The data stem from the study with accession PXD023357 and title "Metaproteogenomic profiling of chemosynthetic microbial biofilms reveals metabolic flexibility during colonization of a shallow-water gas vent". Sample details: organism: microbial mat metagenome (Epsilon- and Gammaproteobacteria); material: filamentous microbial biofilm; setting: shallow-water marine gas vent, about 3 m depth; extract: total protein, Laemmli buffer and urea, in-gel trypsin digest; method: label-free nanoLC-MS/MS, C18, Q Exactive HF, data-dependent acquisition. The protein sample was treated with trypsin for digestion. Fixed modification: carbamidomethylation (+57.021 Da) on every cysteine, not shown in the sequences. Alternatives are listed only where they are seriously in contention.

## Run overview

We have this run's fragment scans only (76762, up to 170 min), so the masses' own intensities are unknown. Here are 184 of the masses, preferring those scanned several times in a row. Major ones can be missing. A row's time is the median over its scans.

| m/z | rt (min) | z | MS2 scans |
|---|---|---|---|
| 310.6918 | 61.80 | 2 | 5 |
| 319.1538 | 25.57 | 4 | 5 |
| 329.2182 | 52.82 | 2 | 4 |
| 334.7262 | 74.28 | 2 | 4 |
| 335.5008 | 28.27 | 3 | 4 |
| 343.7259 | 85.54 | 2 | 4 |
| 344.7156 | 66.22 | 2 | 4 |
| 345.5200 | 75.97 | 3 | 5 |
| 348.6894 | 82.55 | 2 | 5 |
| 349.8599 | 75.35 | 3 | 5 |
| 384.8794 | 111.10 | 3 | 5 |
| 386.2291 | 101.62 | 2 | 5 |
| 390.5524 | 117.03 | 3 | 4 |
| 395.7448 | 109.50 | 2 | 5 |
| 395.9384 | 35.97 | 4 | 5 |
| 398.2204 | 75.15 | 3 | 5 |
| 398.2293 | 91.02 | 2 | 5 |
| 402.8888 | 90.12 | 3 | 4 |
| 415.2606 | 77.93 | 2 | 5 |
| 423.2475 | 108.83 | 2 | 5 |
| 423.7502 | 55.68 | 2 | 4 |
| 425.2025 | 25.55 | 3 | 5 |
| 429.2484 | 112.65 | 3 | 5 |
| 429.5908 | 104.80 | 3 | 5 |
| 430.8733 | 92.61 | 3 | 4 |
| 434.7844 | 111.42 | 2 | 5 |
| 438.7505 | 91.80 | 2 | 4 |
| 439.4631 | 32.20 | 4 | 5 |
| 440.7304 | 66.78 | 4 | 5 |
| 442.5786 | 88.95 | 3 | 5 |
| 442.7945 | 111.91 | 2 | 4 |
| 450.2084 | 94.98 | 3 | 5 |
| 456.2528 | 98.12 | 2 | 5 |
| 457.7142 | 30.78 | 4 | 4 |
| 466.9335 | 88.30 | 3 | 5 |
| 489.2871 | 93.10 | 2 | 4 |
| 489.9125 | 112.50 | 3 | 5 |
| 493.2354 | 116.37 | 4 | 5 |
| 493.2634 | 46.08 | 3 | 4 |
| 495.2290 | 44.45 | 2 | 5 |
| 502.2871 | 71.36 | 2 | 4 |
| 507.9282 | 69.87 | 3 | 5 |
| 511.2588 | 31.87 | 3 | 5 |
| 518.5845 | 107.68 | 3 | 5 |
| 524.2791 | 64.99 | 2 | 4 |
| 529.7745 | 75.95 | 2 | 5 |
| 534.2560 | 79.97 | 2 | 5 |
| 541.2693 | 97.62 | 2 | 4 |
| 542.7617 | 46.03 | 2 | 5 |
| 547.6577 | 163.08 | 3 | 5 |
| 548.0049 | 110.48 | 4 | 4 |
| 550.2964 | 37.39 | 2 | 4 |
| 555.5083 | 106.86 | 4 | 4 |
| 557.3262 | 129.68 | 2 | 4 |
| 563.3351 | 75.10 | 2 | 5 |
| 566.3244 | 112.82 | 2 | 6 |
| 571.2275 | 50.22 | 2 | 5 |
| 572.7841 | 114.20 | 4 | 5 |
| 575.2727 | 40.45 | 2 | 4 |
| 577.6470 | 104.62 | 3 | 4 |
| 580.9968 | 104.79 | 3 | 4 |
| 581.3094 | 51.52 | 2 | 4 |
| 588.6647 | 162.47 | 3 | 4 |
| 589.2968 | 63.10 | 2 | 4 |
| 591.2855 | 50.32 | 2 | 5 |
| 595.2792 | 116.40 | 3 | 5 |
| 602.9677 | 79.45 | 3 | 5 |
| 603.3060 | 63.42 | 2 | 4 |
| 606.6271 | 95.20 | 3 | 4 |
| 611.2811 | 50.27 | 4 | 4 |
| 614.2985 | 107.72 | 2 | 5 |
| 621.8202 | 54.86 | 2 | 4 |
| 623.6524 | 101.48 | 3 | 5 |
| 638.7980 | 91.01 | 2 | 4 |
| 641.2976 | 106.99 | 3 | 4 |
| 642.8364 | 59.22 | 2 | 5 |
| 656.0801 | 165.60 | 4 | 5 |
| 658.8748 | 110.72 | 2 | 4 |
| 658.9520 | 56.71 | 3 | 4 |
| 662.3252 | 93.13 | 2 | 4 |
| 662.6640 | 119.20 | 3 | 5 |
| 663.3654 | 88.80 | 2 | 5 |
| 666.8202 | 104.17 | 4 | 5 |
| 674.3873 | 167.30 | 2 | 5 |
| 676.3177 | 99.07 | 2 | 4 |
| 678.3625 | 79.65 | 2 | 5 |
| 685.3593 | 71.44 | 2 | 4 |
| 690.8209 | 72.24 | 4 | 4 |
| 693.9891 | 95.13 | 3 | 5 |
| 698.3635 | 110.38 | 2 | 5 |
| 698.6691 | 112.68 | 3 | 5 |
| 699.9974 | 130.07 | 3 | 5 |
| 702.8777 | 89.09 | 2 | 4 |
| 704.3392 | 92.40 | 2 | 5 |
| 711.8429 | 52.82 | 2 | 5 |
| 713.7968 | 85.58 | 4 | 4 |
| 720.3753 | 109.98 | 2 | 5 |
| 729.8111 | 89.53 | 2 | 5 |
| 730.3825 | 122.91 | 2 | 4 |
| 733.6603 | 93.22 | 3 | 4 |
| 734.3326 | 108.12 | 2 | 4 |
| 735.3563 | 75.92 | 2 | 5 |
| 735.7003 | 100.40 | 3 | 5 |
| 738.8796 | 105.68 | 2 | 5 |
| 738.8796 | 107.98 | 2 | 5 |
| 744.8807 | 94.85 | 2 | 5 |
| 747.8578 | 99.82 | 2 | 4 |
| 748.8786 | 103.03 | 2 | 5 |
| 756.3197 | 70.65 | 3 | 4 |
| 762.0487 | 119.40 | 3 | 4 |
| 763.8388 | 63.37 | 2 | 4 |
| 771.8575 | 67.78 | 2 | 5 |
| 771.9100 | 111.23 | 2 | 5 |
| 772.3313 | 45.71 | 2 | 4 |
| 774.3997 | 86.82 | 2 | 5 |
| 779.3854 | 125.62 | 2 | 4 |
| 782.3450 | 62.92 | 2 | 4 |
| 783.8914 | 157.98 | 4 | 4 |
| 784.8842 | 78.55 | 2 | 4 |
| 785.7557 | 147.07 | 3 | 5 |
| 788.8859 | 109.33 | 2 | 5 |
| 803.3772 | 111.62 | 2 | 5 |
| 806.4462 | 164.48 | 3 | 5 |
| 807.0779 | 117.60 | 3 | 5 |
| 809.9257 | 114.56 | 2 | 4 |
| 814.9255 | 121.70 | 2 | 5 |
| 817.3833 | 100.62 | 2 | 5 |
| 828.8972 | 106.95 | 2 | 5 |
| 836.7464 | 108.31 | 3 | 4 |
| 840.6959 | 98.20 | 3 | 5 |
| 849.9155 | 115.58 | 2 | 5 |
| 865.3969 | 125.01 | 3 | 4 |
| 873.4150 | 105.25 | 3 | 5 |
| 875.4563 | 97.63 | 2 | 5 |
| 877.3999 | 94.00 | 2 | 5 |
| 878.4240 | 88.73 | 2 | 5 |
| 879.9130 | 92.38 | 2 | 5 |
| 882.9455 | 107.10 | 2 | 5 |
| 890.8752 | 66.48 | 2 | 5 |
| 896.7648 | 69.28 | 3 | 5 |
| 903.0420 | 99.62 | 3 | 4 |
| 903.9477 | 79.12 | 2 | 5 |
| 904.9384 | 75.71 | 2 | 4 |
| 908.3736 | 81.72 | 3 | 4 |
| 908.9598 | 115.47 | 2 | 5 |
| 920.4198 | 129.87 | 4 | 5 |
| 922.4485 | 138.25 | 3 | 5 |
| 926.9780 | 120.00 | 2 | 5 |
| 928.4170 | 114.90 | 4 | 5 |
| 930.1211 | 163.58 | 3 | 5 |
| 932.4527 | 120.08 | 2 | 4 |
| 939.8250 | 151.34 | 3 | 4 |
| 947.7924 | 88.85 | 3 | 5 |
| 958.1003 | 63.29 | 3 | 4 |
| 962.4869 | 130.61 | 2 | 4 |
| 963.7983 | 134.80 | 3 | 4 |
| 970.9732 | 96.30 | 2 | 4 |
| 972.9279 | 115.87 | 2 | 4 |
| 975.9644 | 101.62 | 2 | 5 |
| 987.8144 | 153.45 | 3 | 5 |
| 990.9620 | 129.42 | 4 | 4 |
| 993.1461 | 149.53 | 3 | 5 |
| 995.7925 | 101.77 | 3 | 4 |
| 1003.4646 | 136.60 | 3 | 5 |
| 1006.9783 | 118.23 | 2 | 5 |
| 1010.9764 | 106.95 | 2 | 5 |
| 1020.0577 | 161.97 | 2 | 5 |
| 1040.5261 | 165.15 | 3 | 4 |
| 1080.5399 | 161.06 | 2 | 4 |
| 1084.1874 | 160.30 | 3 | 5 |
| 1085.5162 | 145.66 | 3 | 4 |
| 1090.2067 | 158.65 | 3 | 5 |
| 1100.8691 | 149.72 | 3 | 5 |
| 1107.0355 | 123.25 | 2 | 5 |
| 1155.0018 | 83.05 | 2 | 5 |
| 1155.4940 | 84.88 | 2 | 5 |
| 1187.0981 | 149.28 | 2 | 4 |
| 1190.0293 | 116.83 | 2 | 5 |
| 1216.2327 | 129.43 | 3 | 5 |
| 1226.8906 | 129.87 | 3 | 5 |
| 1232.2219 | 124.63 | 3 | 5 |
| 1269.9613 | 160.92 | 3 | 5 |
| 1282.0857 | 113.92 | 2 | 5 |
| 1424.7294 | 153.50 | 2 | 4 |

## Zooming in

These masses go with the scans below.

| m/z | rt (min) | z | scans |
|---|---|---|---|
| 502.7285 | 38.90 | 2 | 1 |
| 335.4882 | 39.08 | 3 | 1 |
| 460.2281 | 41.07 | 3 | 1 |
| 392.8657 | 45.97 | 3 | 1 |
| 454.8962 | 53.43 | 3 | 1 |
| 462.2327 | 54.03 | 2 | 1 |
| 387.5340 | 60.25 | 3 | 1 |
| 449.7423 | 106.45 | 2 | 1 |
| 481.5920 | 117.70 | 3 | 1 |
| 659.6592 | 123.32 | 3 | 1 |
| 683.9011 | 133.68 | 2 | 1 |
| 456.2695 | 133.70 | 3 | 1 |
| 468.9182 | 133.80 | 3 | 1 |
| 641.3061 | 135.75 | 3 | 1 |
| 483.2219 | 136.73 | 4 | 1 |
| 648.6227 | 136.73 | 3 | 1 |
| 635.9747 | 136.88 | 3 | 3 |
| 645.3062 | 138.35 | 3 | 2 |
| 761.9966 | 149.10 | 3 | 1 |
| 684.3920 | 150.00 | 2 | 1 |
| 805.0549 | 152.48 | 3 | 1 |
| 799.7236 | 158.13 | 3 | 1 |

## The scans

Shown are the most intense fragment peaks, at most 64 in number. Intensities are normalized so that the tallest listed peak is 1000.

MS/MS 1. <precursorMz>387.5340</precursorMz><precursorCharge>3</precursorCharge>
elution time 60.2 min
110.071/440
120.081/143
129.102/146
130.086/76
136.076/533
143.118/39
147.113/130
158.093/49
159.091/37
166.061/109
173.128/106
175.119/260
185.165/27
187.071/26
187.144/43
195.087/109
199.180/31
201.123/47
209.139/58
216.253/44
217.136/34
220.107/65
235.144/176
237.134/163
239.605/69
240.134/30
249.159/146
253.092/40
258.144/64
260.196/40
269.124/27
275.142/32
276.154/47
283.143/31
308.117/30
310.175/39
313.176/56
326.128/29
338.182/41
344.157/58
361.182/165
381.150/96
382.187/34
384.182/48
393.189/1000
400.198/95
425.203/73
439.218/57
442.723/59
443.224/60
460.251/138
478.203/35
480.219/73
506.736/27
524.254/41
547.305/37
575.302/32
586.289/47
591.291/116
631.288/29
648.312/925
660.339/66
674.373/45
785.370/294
Fragment annotation: y1 = 175.12; y3 = 361.18; y4 = 460.25; y5 = 591.29; y6 = 648.31; y7 = 785.37; y7(2+) = 393.19; y8(2+) = 442.72; y9(2+) = 524.25; y1-17 = 158.09; y3-17 = 344.16; y4-17 = 443.22; y6-17 = 631.29; y7-18(2+) = 384.18; a2 = 249.16; int(GE) = 187.07; int(HG) = 195.09; int(VH-28) = 209.14; int(VH) = 237.13; int(HGM) = 326.13; int(YVH) = 400.20; H immonium = 110.07; Y immonium = 136.08
Possible peptides:
1. LYVHGMVGER	confident
Probably co-isolated: GAHDVPFYEK (3+), giving y1 = 147.11; y2 = 276.15; b4 = 381.15; y3 = 439.22; b5 = 480.22; y4 = 586.29

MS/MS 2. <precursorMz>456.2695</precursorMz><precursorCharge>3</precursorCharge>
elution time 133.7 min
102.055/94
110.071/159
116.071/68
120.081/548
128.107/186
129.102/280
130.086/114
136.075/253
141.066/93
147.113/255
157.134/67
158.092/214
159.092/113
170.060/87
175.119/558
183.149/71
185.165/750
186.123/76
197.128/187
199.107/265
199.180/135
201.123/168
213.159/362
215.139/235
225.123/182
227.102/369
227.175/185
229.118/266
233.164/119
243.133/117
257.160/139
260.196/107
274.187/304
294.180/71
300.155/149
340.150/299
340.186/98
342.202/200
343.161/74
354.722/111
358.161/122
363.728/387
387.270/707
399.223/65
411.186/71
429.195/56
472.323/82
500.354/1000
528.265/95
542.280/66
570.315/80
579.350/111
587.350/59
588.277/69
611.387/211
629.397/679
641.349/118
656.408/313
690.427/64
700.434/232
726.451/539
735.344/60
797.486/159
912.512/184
Fragment annotation: y1 = 175.12; y2 = 274.19; y3 = 387.27; y4 = 500.35; y5 = 629.40; y6 = 726.45; y6(2+) = 363.73; y7 = 797.49; y8 = 912.51; b2 = 213.16; b3 = 342.20; b5 = 570.32; b6 = 641.35; y1-17 = 158.09; y2-17 = 257.16; y5-18 = 611.39; y6-18(2+) = 354.72; a2 = 185.17; int(PE-28) = 199.11; int(II-28) = 199.18; int(VE-28) = 201.12; int(EL-28) = 215.14; int(EL-18) = 225.12; int(PE) = 227.10; int(II) = 227.18; int(VE) = 229.12; int(EL) = 243.13; int(LDA) = 300.16; int(ELD-18) = 340.15; int(PEI) = 340.19; int(ELD) = 358.16; int(ELDA) = 429.20; E immonium = 102.06
Possible peptides:
1. LVELDAPEIIVR	confident

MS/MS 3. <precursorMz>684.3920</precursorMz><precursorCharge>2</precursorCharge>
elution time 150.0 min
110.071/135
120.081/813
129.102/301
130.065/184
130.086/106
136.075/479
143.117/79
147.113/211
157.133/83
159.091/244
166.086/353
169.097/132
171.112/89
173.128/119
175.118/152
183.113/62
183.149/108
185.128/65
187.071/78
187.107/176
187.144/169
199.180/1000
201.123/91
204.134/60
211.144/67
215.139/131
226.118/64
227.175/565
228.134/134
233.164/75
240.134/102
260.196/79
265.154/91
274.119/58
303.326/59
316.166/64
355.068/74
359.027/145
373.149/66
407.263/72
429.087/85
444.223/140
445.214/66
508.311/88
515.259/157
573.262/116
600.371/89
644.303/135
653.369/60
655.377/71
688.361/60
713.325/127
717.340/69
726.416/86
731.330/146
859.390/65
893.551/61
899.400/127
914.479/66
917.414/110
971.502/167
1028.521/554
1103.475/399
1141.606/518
Fragment annotation: y1 = 147.11; y2 = 260.20; y3 = 407.26; y4 = 508.31; y5 = 655.38; y6 = 726.42; y8 = 914.48; y9 = 971.50; y10 = 1028.52; y11 = 1141.61; b2 = 227.18; y1-18 = 129.10; y1-17 = 130.09; a2 = 199.18; int(IG-28) = 143.12; int(IG) = 171.11; int(IGG) = 228.13; F immonium = 120.08
Possible peptides:
1. IIIGGGMAFTFLK	confident

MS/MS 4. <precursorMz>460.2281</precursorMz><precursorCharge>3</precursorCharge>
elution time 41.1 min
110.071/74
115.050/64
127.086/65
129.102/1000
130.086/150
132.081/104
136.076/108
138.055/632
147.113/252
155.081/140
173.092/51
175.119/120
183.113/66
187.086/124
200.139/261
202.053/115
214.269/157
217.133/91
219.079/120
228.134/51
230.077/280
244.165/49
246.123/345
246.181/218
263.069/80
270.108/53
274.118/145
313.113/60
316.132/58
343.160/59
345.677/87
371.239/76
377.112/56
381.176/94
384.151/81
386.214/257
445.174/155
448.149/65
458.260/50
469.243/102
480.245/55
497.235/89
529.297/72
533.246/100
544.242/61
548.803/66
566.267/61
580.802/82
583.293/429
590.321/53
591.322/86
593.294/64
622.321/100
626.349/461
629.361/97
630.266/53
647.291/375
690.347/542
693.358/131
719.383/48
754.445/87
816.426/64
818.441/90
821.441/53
Fragment annotation: y1 = 147.11; y2 = 246.18; y5 = 593.29; y6 = 690.35; y6(2+) = 345.68; y7 = 818.44; y10(2+) = 580.80; b2 = 219.08; b4 = 448.15; y1-18 = 129.10; y1-17 = 130.09; y4-64 = 458.26; y5-64 = 529.30; y6-64 = 626.35; y7-64 = 754.45; y10-64(2+) = 548.80; b2-64 = 155.08; b3-64 = 270.11; b4-64 = 384.15; b5-64 = 497.24
Possible peptides:
1. AM(+15.99)DNIKPAM(+15.99)EVK	confident

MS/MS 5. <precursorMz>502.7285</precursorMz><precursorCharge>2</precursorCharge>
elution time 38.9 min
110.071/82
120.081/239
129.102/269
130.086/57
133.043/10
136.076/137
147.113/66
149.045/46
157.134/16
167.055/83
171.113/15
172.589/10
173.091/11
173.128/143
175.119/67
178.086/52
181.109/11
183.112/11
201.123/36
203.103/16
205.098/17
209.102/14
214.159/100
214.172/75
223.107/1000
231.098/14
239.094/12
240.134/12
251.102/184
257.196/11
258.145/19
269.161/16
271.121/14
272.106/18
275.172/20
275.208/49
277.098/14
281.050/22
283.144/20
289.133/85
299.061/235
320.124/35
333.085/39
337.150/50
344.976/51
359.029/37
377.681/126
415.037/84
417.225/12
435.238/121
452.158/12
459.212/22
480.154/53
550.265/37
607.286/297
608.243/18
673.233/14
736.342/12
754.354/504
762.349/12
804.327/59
Fragment annotation: y1 = 147.11; y2 = 275.21; y3 = 435.24; y4 = 550.27; y5 = 607.29; y6 = 754.35; y6(2+) = 377.68; y7(2+) = 459.21; b2 = 251.10; y1-18 = 129.10; y1-17 = 130.09; y2-18 = 257.20; y3-18 = 417.23; y6-18 = 736.34; a2 = 223.11; int(FG) = 205.10; int(CK) = 289.13; int(FGD) = 320.12; int(GDC) = 333.09; int(FGDC) = 480.15; F immonium = 120.08; C(cam) immonium = 133.04; Y immonium = 136.08
Possible peptides:
1. SYFGDCKK	confident

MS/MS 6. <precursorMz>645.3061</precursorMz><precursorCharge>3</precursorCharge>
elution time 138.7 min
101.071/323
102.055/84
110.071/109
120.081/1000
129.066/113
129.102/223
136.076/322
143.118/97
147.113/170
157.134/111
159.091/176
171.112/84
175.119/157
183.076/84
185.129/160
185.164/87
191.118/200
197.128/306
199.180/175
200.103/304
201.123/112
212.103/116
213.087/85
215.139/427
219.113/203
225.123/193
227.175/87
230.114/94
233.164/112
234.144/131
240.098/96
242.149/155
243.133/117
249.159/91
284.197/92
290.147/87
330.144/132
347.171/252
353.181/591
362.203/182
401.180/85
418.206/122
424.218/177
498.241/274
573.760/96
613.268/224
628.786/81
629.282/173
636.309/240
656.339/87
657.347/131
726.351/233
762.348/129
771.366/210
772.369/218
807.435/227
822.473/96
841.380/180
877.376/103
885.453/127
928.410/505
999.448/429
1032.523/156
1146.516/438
Fragment annotation: y1 = 175.12; y2 = 290.15; y4 = 498.24; y5 = 613.27; y6 = 726.35; y7 = 841.38; y8 = 928.41; y9 = 999.45; y10 = 1146.52; y10(2+) = 573.76; b2 = 243.13; y11-18(2+) = 628.79; y11-17(2+) = 629.28; b2-18 = 225.12; b3-18 = 353.18; b4-18 = 424.22; b7-17 = 771.37; a1 = 102.06; a2 = 215.14; int(AF-28) = 191.12; int(QA) = 200.10; int(AF) = 219.11; int(LQ) = 242.15; int(QAF) = 347.17; int(QAFA) = 418.21; Q immonium = 101.07; H immonium = 110.07; F immonium = 120.08
Possible peptides:
1. ELQAFAQFASDLDAHS(+27.99)R	probable

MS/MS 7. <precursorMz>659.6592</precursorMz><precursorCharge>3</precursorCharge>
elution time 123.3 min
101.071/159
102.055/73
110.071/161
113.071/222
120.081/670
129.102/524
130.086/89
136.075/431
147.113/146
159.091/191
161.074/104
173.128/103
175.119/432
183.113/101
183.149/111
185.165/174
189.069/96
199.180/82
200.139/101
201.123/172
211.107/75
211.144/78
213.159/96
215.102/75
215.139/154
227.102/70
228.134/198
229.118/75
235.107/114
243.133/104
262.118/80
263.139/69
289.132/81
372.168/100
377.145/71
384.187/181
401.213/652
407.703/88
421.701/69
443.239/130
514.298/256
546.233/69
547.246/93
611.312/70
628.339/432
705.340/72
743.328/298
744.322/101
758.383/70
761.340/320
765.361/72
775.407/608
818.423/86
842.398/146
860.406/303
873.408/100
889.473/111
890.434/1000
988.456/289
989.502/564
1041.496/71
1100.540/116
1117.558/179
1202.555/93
Fragment annotation: y1 = 175.12; y3 = 401.21; y4 = 514.30; y5 = 628.34; y6 = 775.41; y7 = 890.43; y8 = 989.50; y9 = 1117.56; b3 = 443.24; b6 = 761.34; b7 = 860.41; b8 = 988.46; b10 = 1202.56; y3-17 = 384.19; y5-17 = 611.31; y6-17 = 758.38; y7-17 = 873.41; y9-17 = 1100.54; b6-18 = 743.33; b6-18(2+) = 372.17; b7-18 = 842.40; b7-18(2+) = 421.70; int(TV-28) = 173.13; int(TV-18) = 183.11; int(LP-28) = 183.15; int(VQ-28) = 200.14; int(TV) = 201.12; int(LP) = 211.14; int(VD) = 215.10; int(PE) = 227.10; int(VQ) = 228.13; int(FN) = 262.12; int(DFN) = 377.15; Q immonium = 101.07; E immonium = 102.06; F immonium = 120.08; W immonium = 159.09
Possible peptides:
1. KWQCGTVQVDFNLPER	confident

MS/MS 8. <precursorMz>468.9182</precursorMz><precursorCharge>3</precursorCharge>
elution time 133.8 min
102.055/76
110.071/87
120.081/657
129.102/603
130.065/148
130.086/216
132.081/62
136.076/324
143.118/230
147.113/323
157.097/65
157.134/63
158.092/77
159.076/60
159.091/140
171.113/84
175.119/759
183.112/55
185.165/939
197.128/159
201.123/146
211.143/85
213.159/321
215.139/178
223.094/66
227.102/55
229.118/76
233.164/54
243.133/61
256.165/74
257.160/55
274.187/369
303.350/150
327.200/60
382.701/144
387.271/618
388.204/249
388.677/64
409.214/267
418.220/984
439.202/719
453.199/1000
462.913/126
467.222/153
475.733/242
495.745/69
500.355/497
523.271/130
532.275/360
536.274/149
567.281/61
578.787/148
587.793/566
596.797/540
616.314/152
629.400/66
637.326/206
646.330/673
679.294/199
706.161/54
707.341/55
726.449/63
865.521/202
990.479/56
Against scan 2, this peptide measures about 37.95 Da heavier. Shared peaks include that scan's b2, y1, y2, y3, y4, y5 and y6. Moved by the same mass: that scan's b6 to 679.29.
Fragment annotation: y1 = 175.12; y2 = 274.19; y3 = 387.27; y4 = 500.36; y5 = 629.40; y6 = 726.45; y8(2+) = 475.73; y9(2+) = 532.28; y10(2+) = 596.80; y11(2+) = 646.33; b2 = 213.16; b6 = 679.29; y1-17 = 158.09; y2-17 = 257.16; y8-17(2+) = 467.22; y9-18(2+) = 523.27; y10-18(2+) = 587.79; y11-18(2+) = 637.33; a2 = 185.17; parent-18(3+) = 462.91; int(VE-28) = 201.12; int(EL-28) = 215.14; int(PE) = 227.10; int(VE) = 229.12; int(EL) = 243.13; E immonium = 102.06
Possible peptides:
1. LVELDAPEIIVR and a calcium ion in place of two protons (+37.947 Da), position not fixed by the fragments	probable

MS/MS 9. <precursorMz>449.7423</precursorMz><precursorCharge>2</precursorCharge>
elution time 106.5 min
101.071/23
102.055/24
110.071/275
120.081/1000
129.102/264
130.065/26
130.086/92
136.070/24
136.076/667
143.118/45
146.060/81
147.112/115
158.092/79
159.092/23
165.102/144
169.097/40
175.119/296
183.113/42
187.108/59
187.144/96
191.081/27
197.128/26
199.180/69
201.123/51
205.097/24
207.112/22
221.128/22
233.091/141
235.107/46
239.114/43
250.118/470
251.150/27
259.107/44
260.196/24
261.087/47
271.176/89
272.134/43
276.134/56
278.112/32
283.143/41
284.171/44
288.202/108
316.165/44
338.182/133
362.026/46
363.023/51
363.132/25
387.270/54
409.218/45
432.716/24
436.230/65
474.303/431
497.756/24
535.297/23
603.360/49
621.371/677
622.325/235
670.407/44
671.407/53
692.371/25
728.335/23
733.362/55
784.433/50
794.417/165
Fragment annotation: y1 = 175.12; y2 = 288.20; y3 = 387.27; y4 = 474.30; y5 = 621.37; y6 = 784.43; b2 = 278.11; y1-17 = 158.09; y2-17 = 271.18; y5-18 = 603.36; b2-17 = 261.09; a2 = 250.12; int(SV-18) = 169.10; int(SV) = 187.11; int(FS-28) = 207.11; int(FS) = 235.11; F immonium = 120.08; Y immonium = 136.08
Possible peptides:
1. NYFSVLR	confident

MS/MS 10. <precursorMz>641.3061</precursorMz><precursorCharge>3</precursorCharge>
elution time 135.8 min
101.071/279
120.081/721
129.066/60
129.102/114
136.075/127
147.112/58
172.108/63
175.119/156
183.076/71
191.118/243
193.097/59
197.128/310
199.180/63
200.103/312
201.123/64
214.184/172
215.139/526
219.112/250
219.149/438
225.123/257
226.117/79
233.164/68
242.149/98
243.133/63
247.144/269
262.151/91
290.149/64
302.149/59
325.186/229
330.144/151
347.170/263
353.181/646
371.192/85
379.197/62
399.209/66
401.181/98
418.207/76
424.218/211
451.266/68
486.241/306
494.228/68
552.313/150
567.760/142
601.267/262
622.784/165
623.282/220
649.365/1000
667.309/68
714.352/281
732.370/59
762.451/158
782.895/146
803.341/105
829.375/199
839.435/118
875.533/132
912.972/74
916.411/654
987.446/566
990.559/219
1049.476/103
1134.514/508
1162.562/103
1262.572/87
Fragment annotation: y1 = 175.12; y2 = 262.15; y4 = 486.24; y5 = 601.27; y6 = 714.35; y7 = 829.38; y8 = 916.41; y9 = 987.45; y9(2+) = 494.23; y10 = 1134.51; y10(2+) = 567.76; y11 = 1262.57; y12(2+) = 667.31; b2 = 243.13; b3 = 371.19; y11-18(2+) = 622.78; y11-17(2+) = 623.28; b2-18 = 225.12; b3-18 = 353.18; b4-18 = 424.22; a2 = 215.14; int(QA-28) = 172.11; int(AF-28) = 191.12; int(QA) = 200.10; int(AF) = 219.11; int(LQ) = 242.15; int(AFA) = 290.15; int(QAF) = 347.17; int(QAFA) = 418.21; Q immonium = 101.07; F immonium = 120.08
Possible peptides:
1. ELQAFAQFASDLDAH(+15.99)SR	possible

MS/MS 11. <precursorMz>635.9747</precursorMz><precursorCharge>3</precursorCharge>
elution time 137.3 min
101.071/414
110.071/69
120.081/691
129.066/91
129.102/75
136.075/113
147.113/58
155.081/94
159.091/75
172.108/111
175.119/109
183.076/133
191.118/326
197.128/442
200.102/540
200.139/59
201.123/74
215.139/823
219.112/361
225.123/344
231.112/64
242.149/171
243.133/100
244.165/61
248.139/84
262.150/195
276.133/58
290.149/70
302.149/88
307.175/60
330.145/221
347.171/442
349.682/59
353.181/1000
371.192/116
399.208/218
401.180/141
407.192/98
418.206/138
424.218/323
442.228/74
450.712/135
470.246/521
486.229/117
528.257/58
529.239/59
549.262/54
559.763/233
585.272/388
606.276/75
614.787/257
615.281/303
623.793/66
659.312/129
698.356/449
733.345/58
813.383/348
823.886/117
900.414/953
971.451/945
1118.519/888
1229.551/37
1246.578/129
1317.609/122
Relative to scan 6, the neutral mass is about 27.99 Da lighter. Shared peaks include scan 6's b2 and y1. Moved by the same mass: that scan's y2 to 262.15, y4 to 470.25, y5 to 585.27, y6 to 698.36, y7 to 813.38.
Fragment annotation: y1 = 175.12; y2 = 262.15; y3 = 399.21; y4 = 470.25; y5 = 585.27; y6 = 698.36; y6(2+) = 349.68; y7 = 813.38; y7(2+) = 407.19; y8 = 900.41; y8(2+) = 450.71; y9 = 971.45; y9(2+) = 486.23; y10 = 1118.52; y10(2+) = 559.76; y11 = 1246.58; y11(2+) = 623.79; y12 = 1317.61; y12(2+) = 659.31; b2 = 243.13; b3 = 371.19; b4 = 442.23; y11-17 = 1229.55; y11-18(2+) = 614.79; y11-17(2+) = 615.28; y15-17(2+) = 823.89; b2-18 = 225.12; b3-18 = 353.18; b4-18 = 424.22; a2 = 215.14; int(QA-28) = 172.11; int(AF-28) = 191.12; int(QA) = 200.10; int(AF) = 219.11; int(LQ) = 242.15; int(QF-28) = 248.14; int(QF) = 276.13; int(AFA) = 290.15; int(QAF) = 347.17; int(QAFA) = 418.21; Q immonium = 101.07; H immonium = 110.07; F immonium = 120.08
Possible peptides:
1. ELQAFAQFASDLDAHSR	confident

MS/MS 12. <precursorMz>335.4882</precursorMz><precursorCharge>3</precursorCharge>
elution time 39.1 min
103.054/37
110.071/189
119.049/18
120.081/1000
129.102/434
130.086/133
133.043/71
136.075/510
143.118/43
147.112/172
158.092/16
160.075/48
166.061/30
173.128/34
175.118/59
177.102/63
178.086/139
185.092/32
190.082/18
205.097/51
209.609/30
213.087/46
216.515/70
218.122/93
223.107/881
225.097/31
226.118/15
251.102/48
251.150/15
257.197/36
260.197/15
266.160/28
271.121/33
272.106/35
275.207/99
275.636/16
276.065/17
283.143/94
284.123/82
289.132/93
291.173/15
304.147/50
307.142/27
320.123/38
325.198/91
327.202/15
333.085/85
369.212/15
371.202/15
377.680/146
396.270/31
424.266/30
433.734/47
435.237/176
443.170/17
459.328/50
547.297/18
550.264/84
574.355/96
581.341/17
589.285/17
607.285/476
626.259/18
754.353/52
Same neutral mass as scan 5, in a different charge state and at about the same time. Shared peaks include that scan's b2, y1, y2, y3, y4, y5, y6 and y6(2+).
Fragment annotation: y1 = 147.11; y2 = 275.21; y3 = 435.24; y3(2+) = 218.12; y4 = 550.26; y4(2+) = 275.64; y5 = 607.29; y5(2+) = 304.15; y6 = 754.35; y6(2+) = 377.68; b2 = 251.10; y1-18 = 129.10; y1-17 = 130.09; y2-18 = 257.20; y3-17(2+) = 209.61; a2 = 223.11; int(FG-28) = 177.10; int(FG) = 205.10; int(DC) = 276.07; int(CK) = 289.13; int(FGD) = 320.12; int(GDC) = 333.09; F immonium = 120.08; C(cam) immonium = 133.04; Y immonium = 136.08
Possible peptides:
1. SYFGDCKK	confident

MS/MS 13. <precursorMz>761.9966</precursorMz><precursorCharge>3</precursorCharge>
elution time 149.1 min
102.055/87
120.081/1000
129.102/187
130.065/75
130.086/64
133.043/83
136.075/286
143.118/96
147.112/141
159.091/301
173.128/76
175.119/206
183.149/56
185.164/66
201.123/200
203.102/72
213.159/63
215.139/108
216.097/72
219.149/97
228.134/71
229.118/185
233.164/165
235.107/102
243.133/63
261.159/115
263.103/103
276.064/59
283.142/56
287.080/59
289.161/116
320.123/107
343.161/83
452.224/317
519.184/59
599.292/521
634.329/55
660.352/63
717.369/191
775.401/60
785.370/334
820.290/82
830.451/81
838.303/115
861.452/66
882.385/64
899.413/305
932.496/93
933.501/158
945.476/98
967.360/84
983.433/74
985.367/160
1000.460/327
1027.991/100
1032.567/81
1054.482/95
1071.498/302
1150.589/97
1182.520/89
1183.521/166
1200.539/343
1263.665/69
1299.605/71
Fragment annotation: none
Possible peptides: unassigned

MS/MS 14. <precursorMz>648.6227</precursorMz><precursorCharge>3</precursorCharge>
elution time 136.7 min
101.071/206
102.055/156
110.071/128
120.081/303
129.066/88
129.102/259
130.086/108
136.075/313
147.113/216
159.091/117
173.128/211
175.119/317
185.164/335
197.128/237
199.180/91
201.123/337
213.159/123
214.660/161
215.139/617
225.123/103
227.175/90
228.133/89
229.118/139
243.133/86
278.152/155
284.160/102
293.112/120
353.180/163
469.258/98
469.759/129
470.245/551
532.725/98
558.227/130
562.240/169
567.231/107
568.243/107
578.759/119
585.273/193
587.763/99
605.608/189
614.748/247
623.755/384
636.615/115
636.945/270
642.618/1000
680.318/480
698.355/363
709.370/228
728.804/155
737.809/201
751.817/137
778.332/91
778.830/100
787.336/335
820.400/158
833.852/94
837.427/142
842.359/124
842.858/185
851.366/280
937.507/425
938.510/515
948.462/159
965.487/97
Fragment annotation: y1 = 175.12; y4 = 470.25; y5 = 585.27; y6 = 698.36; y13(2+) = 751.82; y14(2+) = 787.34; y15(2+) = 851.37; y16(3+) = 605.61; b2 = 243.13; y5-17 = 568.24; y14-18(2+) = 778.33; y14-17(2+) = 778.83; y15-18(2+) = 842.36; y15-17(2+) = 842.86; b2-18 = 225.12; b3-18 = 353.18; a1 = 102.06; a2 = 215.14; parent-18(3+) = 642.62; Q immonium = 101.07; H immonium = 110.07; F immonium = 120.08
Possible peptides:
1. ELQAFAQFASDLDAHSR with a calcium ion in place of two protons (+37.947 Da) (unlocalised)	possible

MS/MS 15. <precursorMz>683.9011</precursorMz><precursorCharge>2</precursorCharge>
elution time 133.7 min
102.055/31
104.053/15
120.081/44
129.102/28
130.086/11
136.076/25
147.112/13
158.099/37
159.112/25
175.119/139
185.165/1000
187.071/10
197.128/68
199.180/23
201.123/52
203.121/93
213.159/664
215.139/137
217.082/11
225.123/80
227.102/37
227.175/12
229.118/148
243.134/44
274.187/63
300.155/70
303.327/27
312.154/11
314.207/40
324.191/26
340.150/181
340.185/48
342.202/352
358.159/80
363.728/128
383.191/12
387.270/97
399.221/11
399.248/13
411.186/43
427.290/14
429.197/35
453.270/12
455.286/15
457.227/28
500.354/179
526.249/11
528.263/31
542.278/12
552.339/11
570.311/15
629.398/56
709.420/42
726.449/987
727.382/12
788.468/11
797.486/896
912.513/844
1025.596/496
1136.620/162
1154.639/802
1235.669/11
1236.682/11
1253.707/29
The same neutral mass as scan 2, at another charge and at about the same time. Shared peaks include scan 2's y2, y3, y4, y5, y6, y6(2+), y7 and y8.
Fragment annotation: y1 = 175.12; y2 = 274.19; y3 = 387.27; y4 = 500.35; y5 = 629.40; y6 = 726.45; y6(2+) = 363.73; y7 = 797.49; y7(2+) = 399.25; y8 = 912.51; y9 = 1025.60; y10 = 1154.64; y11 = 1253.71; b2 = 213.16; b3 = 342.20; b4 = 455.29; b5 = 570.31; y6-17 = 709.42; y10-18 = 1136.62; y11-17 = 1236.68; b3-18 = 324.19; a2 = 185.17; a3 = 314.21; a4 = 427.29; int(DA) = 187.07; int(II-28) = 199.18; int(VE-28) = 201.12; int(EL-28) = 215.14; int(EL-18) = 225.12; int(PE) = 227.10; int(II) = 227.18; int(VE) = 229.12; int(EL) = 243.13; int(LDA) = 300.16; int(ELD-18) = 340.15; int(PEI) = 340.19; int(ELD) = 358.16; int(ELDA) = 429.20; int(PEII) = 453.27; int(VELD) = 457.23; int(PEIIV) = 552.34; E immonium = 102.06
Possible peptides:
1. LVELDAPEIIVR	confident

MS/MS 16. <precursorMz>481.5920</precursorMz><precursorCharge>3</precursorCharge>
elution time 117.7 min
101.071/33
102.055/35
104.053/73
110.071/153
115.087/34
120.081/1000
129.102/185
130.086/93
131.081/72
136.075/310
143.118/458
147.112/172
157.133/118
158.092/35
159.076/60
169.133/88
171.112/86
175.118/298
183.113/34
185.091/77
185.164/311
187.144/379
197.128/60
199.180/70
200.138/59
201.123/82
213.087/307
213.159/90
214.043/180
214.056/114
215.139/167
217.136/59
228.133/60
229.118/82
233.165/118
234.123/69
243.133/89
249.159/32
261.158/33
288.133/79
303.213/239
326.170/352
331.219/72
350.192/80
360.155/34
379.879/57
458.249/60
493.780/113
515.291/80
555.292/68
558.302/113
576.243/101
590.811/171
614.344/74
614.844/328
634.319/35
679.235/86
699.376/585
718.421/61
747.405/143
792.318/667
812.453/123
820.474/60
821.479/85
Fragment annotation: none
Possible peptides: no confident match

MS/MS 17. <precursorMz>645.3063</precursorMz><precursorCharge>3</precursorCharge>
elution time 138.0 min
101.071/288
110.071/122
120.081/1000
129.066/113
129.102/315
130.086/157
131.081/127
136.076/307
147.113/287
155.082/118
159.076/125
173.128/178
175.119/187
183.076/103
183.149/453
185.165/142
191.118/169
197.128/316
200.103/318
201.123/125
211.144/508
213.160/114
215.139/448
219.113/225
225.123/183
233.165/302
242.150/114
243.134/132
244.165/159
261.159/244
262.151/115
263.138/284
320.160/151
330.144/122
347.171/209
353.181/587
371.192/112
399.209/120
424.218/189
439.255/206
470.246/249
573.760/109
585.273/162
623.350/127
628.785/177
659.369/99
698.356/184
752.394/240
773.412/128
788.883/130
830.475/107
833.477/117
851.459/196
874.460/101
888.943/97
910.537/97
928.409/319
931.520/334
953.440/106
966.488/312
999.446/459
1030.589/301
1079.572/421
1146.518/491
Same precursor as scan 6. A modification may sit on another residue here, which would move the fragments between the two sites. Shared peaks include that scan's b2, y1, y8, y9, y10 and y10(2+).
Fragment annotation: y1 = 175.12; y2 = 262.15; y3 = 399.21; y4 = 470.25; y5 = 585.27; y6 = 698.36; y8 = 928.41; y9 = 999.45; y10 = 1146.52; y10(2+) = 573.76; b2 = 243.13; b3 = 371.19; y11-18(2+) = 628.79; b2-18 = 225.12; b3-18 = 353.18; b4-18 = 424.22; a2 = 215.14; int(QAF) = 347.17; Q immonium = 101.07; H immonium = 110.07; F immonium = 120.08
Possible peptides:
1. ELQAFAQFAS(+27.99)DLDAHSR	probable

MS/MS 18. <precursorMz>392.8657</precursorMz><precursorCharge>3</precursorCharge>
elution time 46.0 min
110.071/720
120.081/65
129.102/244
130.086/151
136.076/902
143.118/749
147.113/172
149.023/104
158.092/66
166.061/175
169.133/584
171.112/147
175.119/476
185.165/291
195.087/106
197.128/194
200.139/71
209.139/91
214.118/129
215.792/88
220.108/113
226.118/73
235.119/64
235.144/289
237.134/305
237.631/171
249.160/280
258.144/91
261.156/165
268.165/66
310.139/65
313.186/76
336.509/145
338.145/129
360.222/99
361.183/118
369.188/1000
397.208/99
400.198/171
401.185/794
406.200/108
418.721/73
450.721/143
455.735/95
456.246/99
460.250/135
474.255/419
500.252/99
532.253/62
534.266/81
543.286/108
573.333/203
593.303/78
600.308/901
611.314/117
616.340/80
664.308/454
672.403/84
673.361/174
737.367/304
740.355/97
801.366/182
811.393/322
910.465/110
Relative to scan 1, this peptide measures about 16.00 Da heavier. Shared peaks include scan 1's y1, y3 and y4. Shifted by that mass, divided by the ion's charge: scan 1's y6 to 664.31, y7 to 801.37, y7(2+) to 401.19, y8(2+) to 450.72, y9(2+) to 532.25.
Fragment annotation: y1 = 175.12; y3 = 361.18; y4 = 460.25; y6 = 664.31; y7 = 801.37; y7(2+) = 401.19; y8(2+) = 450.72; y9(2+) = 532.25; y1-17 = 158.09; y5-64 = 543.29; y6-64 = 600.31; y7-64 = 737.37; y7-64(2+) = 369.19; y8-64(2+) = 418.72; y9-64(2+) = 500.25; a2 = 249.16; int(YVH) = 400.20; H immonium = 110.07; Y immonium = 136.08
Possible peptides:
1. LYVHGM(+15.99)VGER	confident

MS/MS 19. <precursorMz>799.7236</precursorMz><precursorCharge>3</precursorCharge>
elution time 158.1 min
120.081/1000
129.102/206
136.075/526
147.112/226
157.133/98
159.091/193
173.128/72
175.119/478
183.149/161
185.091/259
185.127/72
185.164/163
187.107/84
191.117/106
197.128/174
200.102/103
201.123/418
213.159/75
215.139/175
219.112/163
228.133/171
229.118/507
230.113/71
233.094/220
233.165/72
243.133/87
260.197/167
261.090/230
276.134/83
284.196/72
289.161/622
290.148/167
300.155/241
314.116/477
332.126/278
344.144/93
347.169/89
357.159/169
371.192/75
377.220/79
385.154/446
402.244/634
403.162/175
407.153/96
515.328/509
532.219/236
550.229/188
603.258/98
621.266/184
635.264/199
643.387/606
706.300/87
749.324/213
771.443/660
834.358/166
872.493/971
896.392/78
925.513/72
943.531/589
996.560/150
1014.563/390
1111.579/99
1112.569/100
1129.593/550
Fragment annotation: y1 = 175.12; y2 = 289.16; y3 = 402.24; y4 = 515.33; y5 = 643.39; y6 = 771.44; y7 = 872.49; y8 = 943.53; y9 = 1014.56; y10 = 1129.59; b2 = 261.09; b3 = 332.13; b4 = 403.16; b5 = 550.23; b6 = 621.27; b7 = 749.32; b8 = 896.39; y8-18 = 925.51; y9-18 = 996.56; y10-18 = 1111.58; y10-17 = 1112.57; b3-18 = 314.12; b4-18 = 385.15; b5-18 = 532.22; b6-18 = 603.26; a2 = 233.09; int(AF-28) = 191.12; int(AQ) = 200.10; int(DL-28) = 201.12; int(AF) = 219.11; int(LN) = 228.13; int(DL) = 229.12; int(TQ) = 230.11; int(QF) = 276.13; int(AAF) = 290.15; int(LDA) = 300.16; int(DLD) = 344.14; int(FAQ) = 347.17; int(LDAA) = 371.19; int(FGSD) = 407.15; F immonium = 120.08
Possible peptides:
1. EMAAFAQFGSDLDAATQQLLNR	confident

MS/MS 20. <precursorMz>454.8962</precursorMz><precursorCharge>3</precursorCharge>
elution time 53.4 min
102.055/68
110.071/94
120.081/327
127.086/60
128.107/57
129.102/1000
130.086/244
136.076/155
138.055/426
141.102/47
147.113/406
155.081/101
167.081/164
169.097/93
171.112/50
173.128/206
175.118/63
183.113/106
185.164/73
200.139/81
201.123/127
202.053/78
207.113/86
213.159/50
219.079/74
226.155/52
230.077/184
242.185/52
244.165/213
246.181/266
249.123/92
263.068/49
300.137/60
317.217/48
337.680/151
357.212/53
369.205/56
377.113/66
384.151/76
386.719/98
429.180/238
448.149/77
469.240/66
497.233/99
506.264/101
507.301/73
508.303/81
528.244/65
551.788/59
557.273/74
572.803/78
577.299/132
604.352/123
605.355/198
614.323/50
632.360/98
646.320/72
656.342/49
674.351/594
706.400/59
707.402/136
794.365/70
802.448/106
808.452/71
Relative to scan 4, this peptide measures about 16.00 Da lighter. The peaks in common include scan 4's b2, b4, y1 and y2. Shifted by that mass, divided by the ion's charge: that scan's y5 to 577.30, y6 to 674.35, y6(2+) to 337.68, y7 to 802.45, y10(2+) to 572.80.
Fragment annotation: y1 = 147.11; y2 = 246.18; y4 = 506.26; y5 = 577.30; y6 = 674.35; y6(2+) = 337.68; y7 = 802.45; y10(2+) = 572.80; y11(2+) = 646.32; b2 = 219.08; b4 = 448.15; y1-18 = 129.10; y1-17 = 130.09; y3-18 = 357.21; y6-18 = 656.34; y11-64(2+) = 614.32; b2-64 = 155.08; b4-64 = 384.15; b5-64 = 497.23; int(PAM) = 300.14; int(M(+15.99)DN) = 377.11; int(PAME) = 429.18; E immonium = 102.06
Possible peptides:
1. AM(+15.99)DNIKPAMEVK	confident

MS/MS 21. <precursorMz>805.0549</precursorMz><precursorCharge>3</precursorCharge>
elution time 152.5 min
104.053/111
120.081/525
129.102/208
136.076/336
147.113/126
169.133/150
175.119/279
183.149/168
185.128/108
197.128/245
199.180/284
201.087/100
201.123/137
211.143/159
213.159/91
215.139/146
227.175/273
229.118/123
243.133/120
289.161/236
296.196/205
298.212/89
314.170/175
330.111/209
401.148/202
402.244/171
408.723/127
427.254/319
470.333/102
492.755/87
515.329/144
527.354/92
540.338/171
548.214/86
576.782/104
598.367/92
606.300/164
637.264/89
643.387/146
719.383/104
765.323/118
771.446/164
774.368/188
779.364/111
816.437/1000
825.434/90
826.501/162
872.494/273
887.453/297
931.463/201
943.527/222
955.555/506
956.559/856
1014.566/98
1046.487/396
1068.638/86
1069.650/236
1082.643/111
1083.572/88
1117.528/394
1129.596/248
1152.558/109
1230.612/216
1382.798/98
Compared with scan 19, the neutral mass is about 15.99 Da heavier. The peaks in common include that scan's y3, y4, y5, y6, y7, y8, y9 and y10. Shifted by that mass: scan 19's b6 to 637.26, b7 to 765.32.
Fragment annotation: y1 = 175.12; y2 = 289.16; y3 = 402.24; y4 = 515.33; y5 = 643.39; y6 = 771.45; y7 = 872.49; y8 = 943.53; y9 = 1014.57; y10 = 1129.60; b6 = 637.26; b7 = 765.32; b3-18 = 330.11; b4-18 = 401.15; b5-18 = 548.21; M immonium = 104.05; F immonium = 120.08
Possible peptides:
1. EM(+15.99)AAFAQFGSDLDAATQQLLNR	confident

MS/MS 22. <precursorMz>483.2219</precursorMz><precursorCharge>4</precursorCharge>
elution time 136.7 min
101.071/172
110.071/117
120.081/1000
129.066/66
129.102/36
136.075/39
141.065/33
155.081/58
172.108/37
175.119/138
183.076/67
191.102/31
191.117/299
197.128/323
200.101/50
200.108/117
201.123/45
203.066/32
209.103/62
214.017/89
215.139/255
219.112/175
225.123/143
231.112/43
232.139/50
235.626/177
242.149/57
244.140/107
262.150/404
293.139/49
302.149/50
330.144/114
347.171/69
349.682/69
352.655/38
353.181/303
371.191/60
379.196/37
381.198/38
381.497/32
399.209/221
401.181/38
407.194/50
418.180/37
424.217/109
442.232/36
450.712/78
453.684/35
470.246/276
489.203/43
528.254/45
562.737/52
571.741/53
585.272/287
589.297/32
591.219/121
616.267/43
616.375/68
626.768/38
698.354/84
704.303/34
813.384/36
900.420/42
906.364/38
Fragment annotation: none
Possible peptides: no reliable match

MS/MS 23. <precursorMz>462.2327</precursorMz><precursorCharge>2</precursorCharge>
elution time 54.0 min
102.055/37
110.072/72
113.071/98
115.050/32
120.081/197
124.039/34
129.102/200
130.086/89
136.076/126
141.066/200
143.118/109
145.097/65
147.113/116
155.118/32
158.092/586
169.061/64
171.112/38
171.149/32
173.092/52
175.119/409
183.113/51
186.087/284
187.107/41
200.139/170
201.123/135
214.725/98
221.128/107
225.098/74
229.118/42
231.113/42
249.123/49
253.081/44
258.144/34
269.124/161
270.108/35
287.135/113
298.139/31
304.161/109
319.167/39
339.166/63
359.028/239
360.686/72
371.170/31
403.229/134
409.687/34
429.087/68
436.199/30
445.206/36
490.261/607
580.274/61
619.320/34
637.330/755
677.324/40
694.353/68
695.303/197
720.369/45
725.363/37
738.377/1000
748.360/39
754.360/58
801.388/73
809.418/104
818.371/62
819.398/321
Fragment annotation: y1 = 175.12; y2 = 304.16; y3 = 403.23; y4 = 490.26; y5 = 637.33; y5(2+) = 319.17; y6 = 738.38; y7 = 809.42; b2 = 186.09; b3 = 287.14; y5-18 = 619.32; y6-18 = 720.37; y6-18(2+) = 360.69; b2-17 = 169.06; b3-18 = 269.12; b3-17 = 270.11; a2 = 158.09; int(AT-28) = 145.10; int(AT) = 173.09; int(SV) = 187.11; int(VE-28) = 201.12; int(TF-28) = 221.13; int(VE) = 229.12; int(TF-18) = 231.11; int(TF) = 249.12; E immonium = 102.06; F immonium = 120.08
Possible peptides:
1. NATFSVER	confident

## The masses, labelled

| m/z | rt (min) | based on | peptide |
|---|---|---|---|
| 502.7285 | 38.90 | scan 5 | SYFGDCKK |
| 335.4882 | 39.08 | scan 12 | SYFGDCKK |
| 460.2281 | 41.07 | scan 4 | AM(+15.99)DNIKPAM(+15.99)EVK |
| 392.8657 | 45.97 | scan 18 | LYVHGM(+15.99)VGER |
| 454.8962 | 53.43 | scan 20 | AM(+15.99)DNIKPAMEVK |
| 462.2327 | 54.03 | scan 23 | NATFSVER |
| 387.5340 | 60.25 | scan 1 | LYVHGMVGER |
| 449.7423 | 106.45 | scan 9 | NYFSVLR |
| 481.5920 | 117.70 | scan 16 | unknown |
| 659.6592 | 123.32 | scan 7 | KWQCGTVQVDFNLPER |
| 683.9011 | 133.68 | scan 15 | LVELDAPEIIVR |
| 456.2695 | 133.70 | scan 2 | LVELDAPEIIVR |
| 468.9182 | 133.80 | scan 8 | LVELDAPEIIVR, carrying a calcium ion in place of two protons (+37.947 Da) at an undetermined site |
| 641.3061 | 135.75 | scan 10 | ELQAFAQFASDLDAH(+15.99)SR (only a guess) |
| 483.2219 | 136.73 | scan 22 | unknown |
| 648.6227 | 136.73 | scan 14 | ELQAFAQFASDLDAHSR with a calcium ion in place of two protons (+37.947 Da) (unlocalised) (only a guess) |
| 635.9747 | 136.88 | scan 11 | ELQAFAQFASDLDAHSR |
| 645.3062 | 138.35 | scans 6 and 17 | ELQAFAQFASDLDAHS(+27.99)R |
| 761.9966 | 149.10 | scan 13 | unknown |
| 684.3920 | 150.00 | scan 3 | IIIGGGMAFTFLK |
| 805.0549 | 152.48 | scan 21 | EM(+15.99)AAFAQFGSDLDAATQQLLNR |
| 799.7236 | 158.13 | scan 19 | EMAAFAQFGSDLDAATQQLLNR |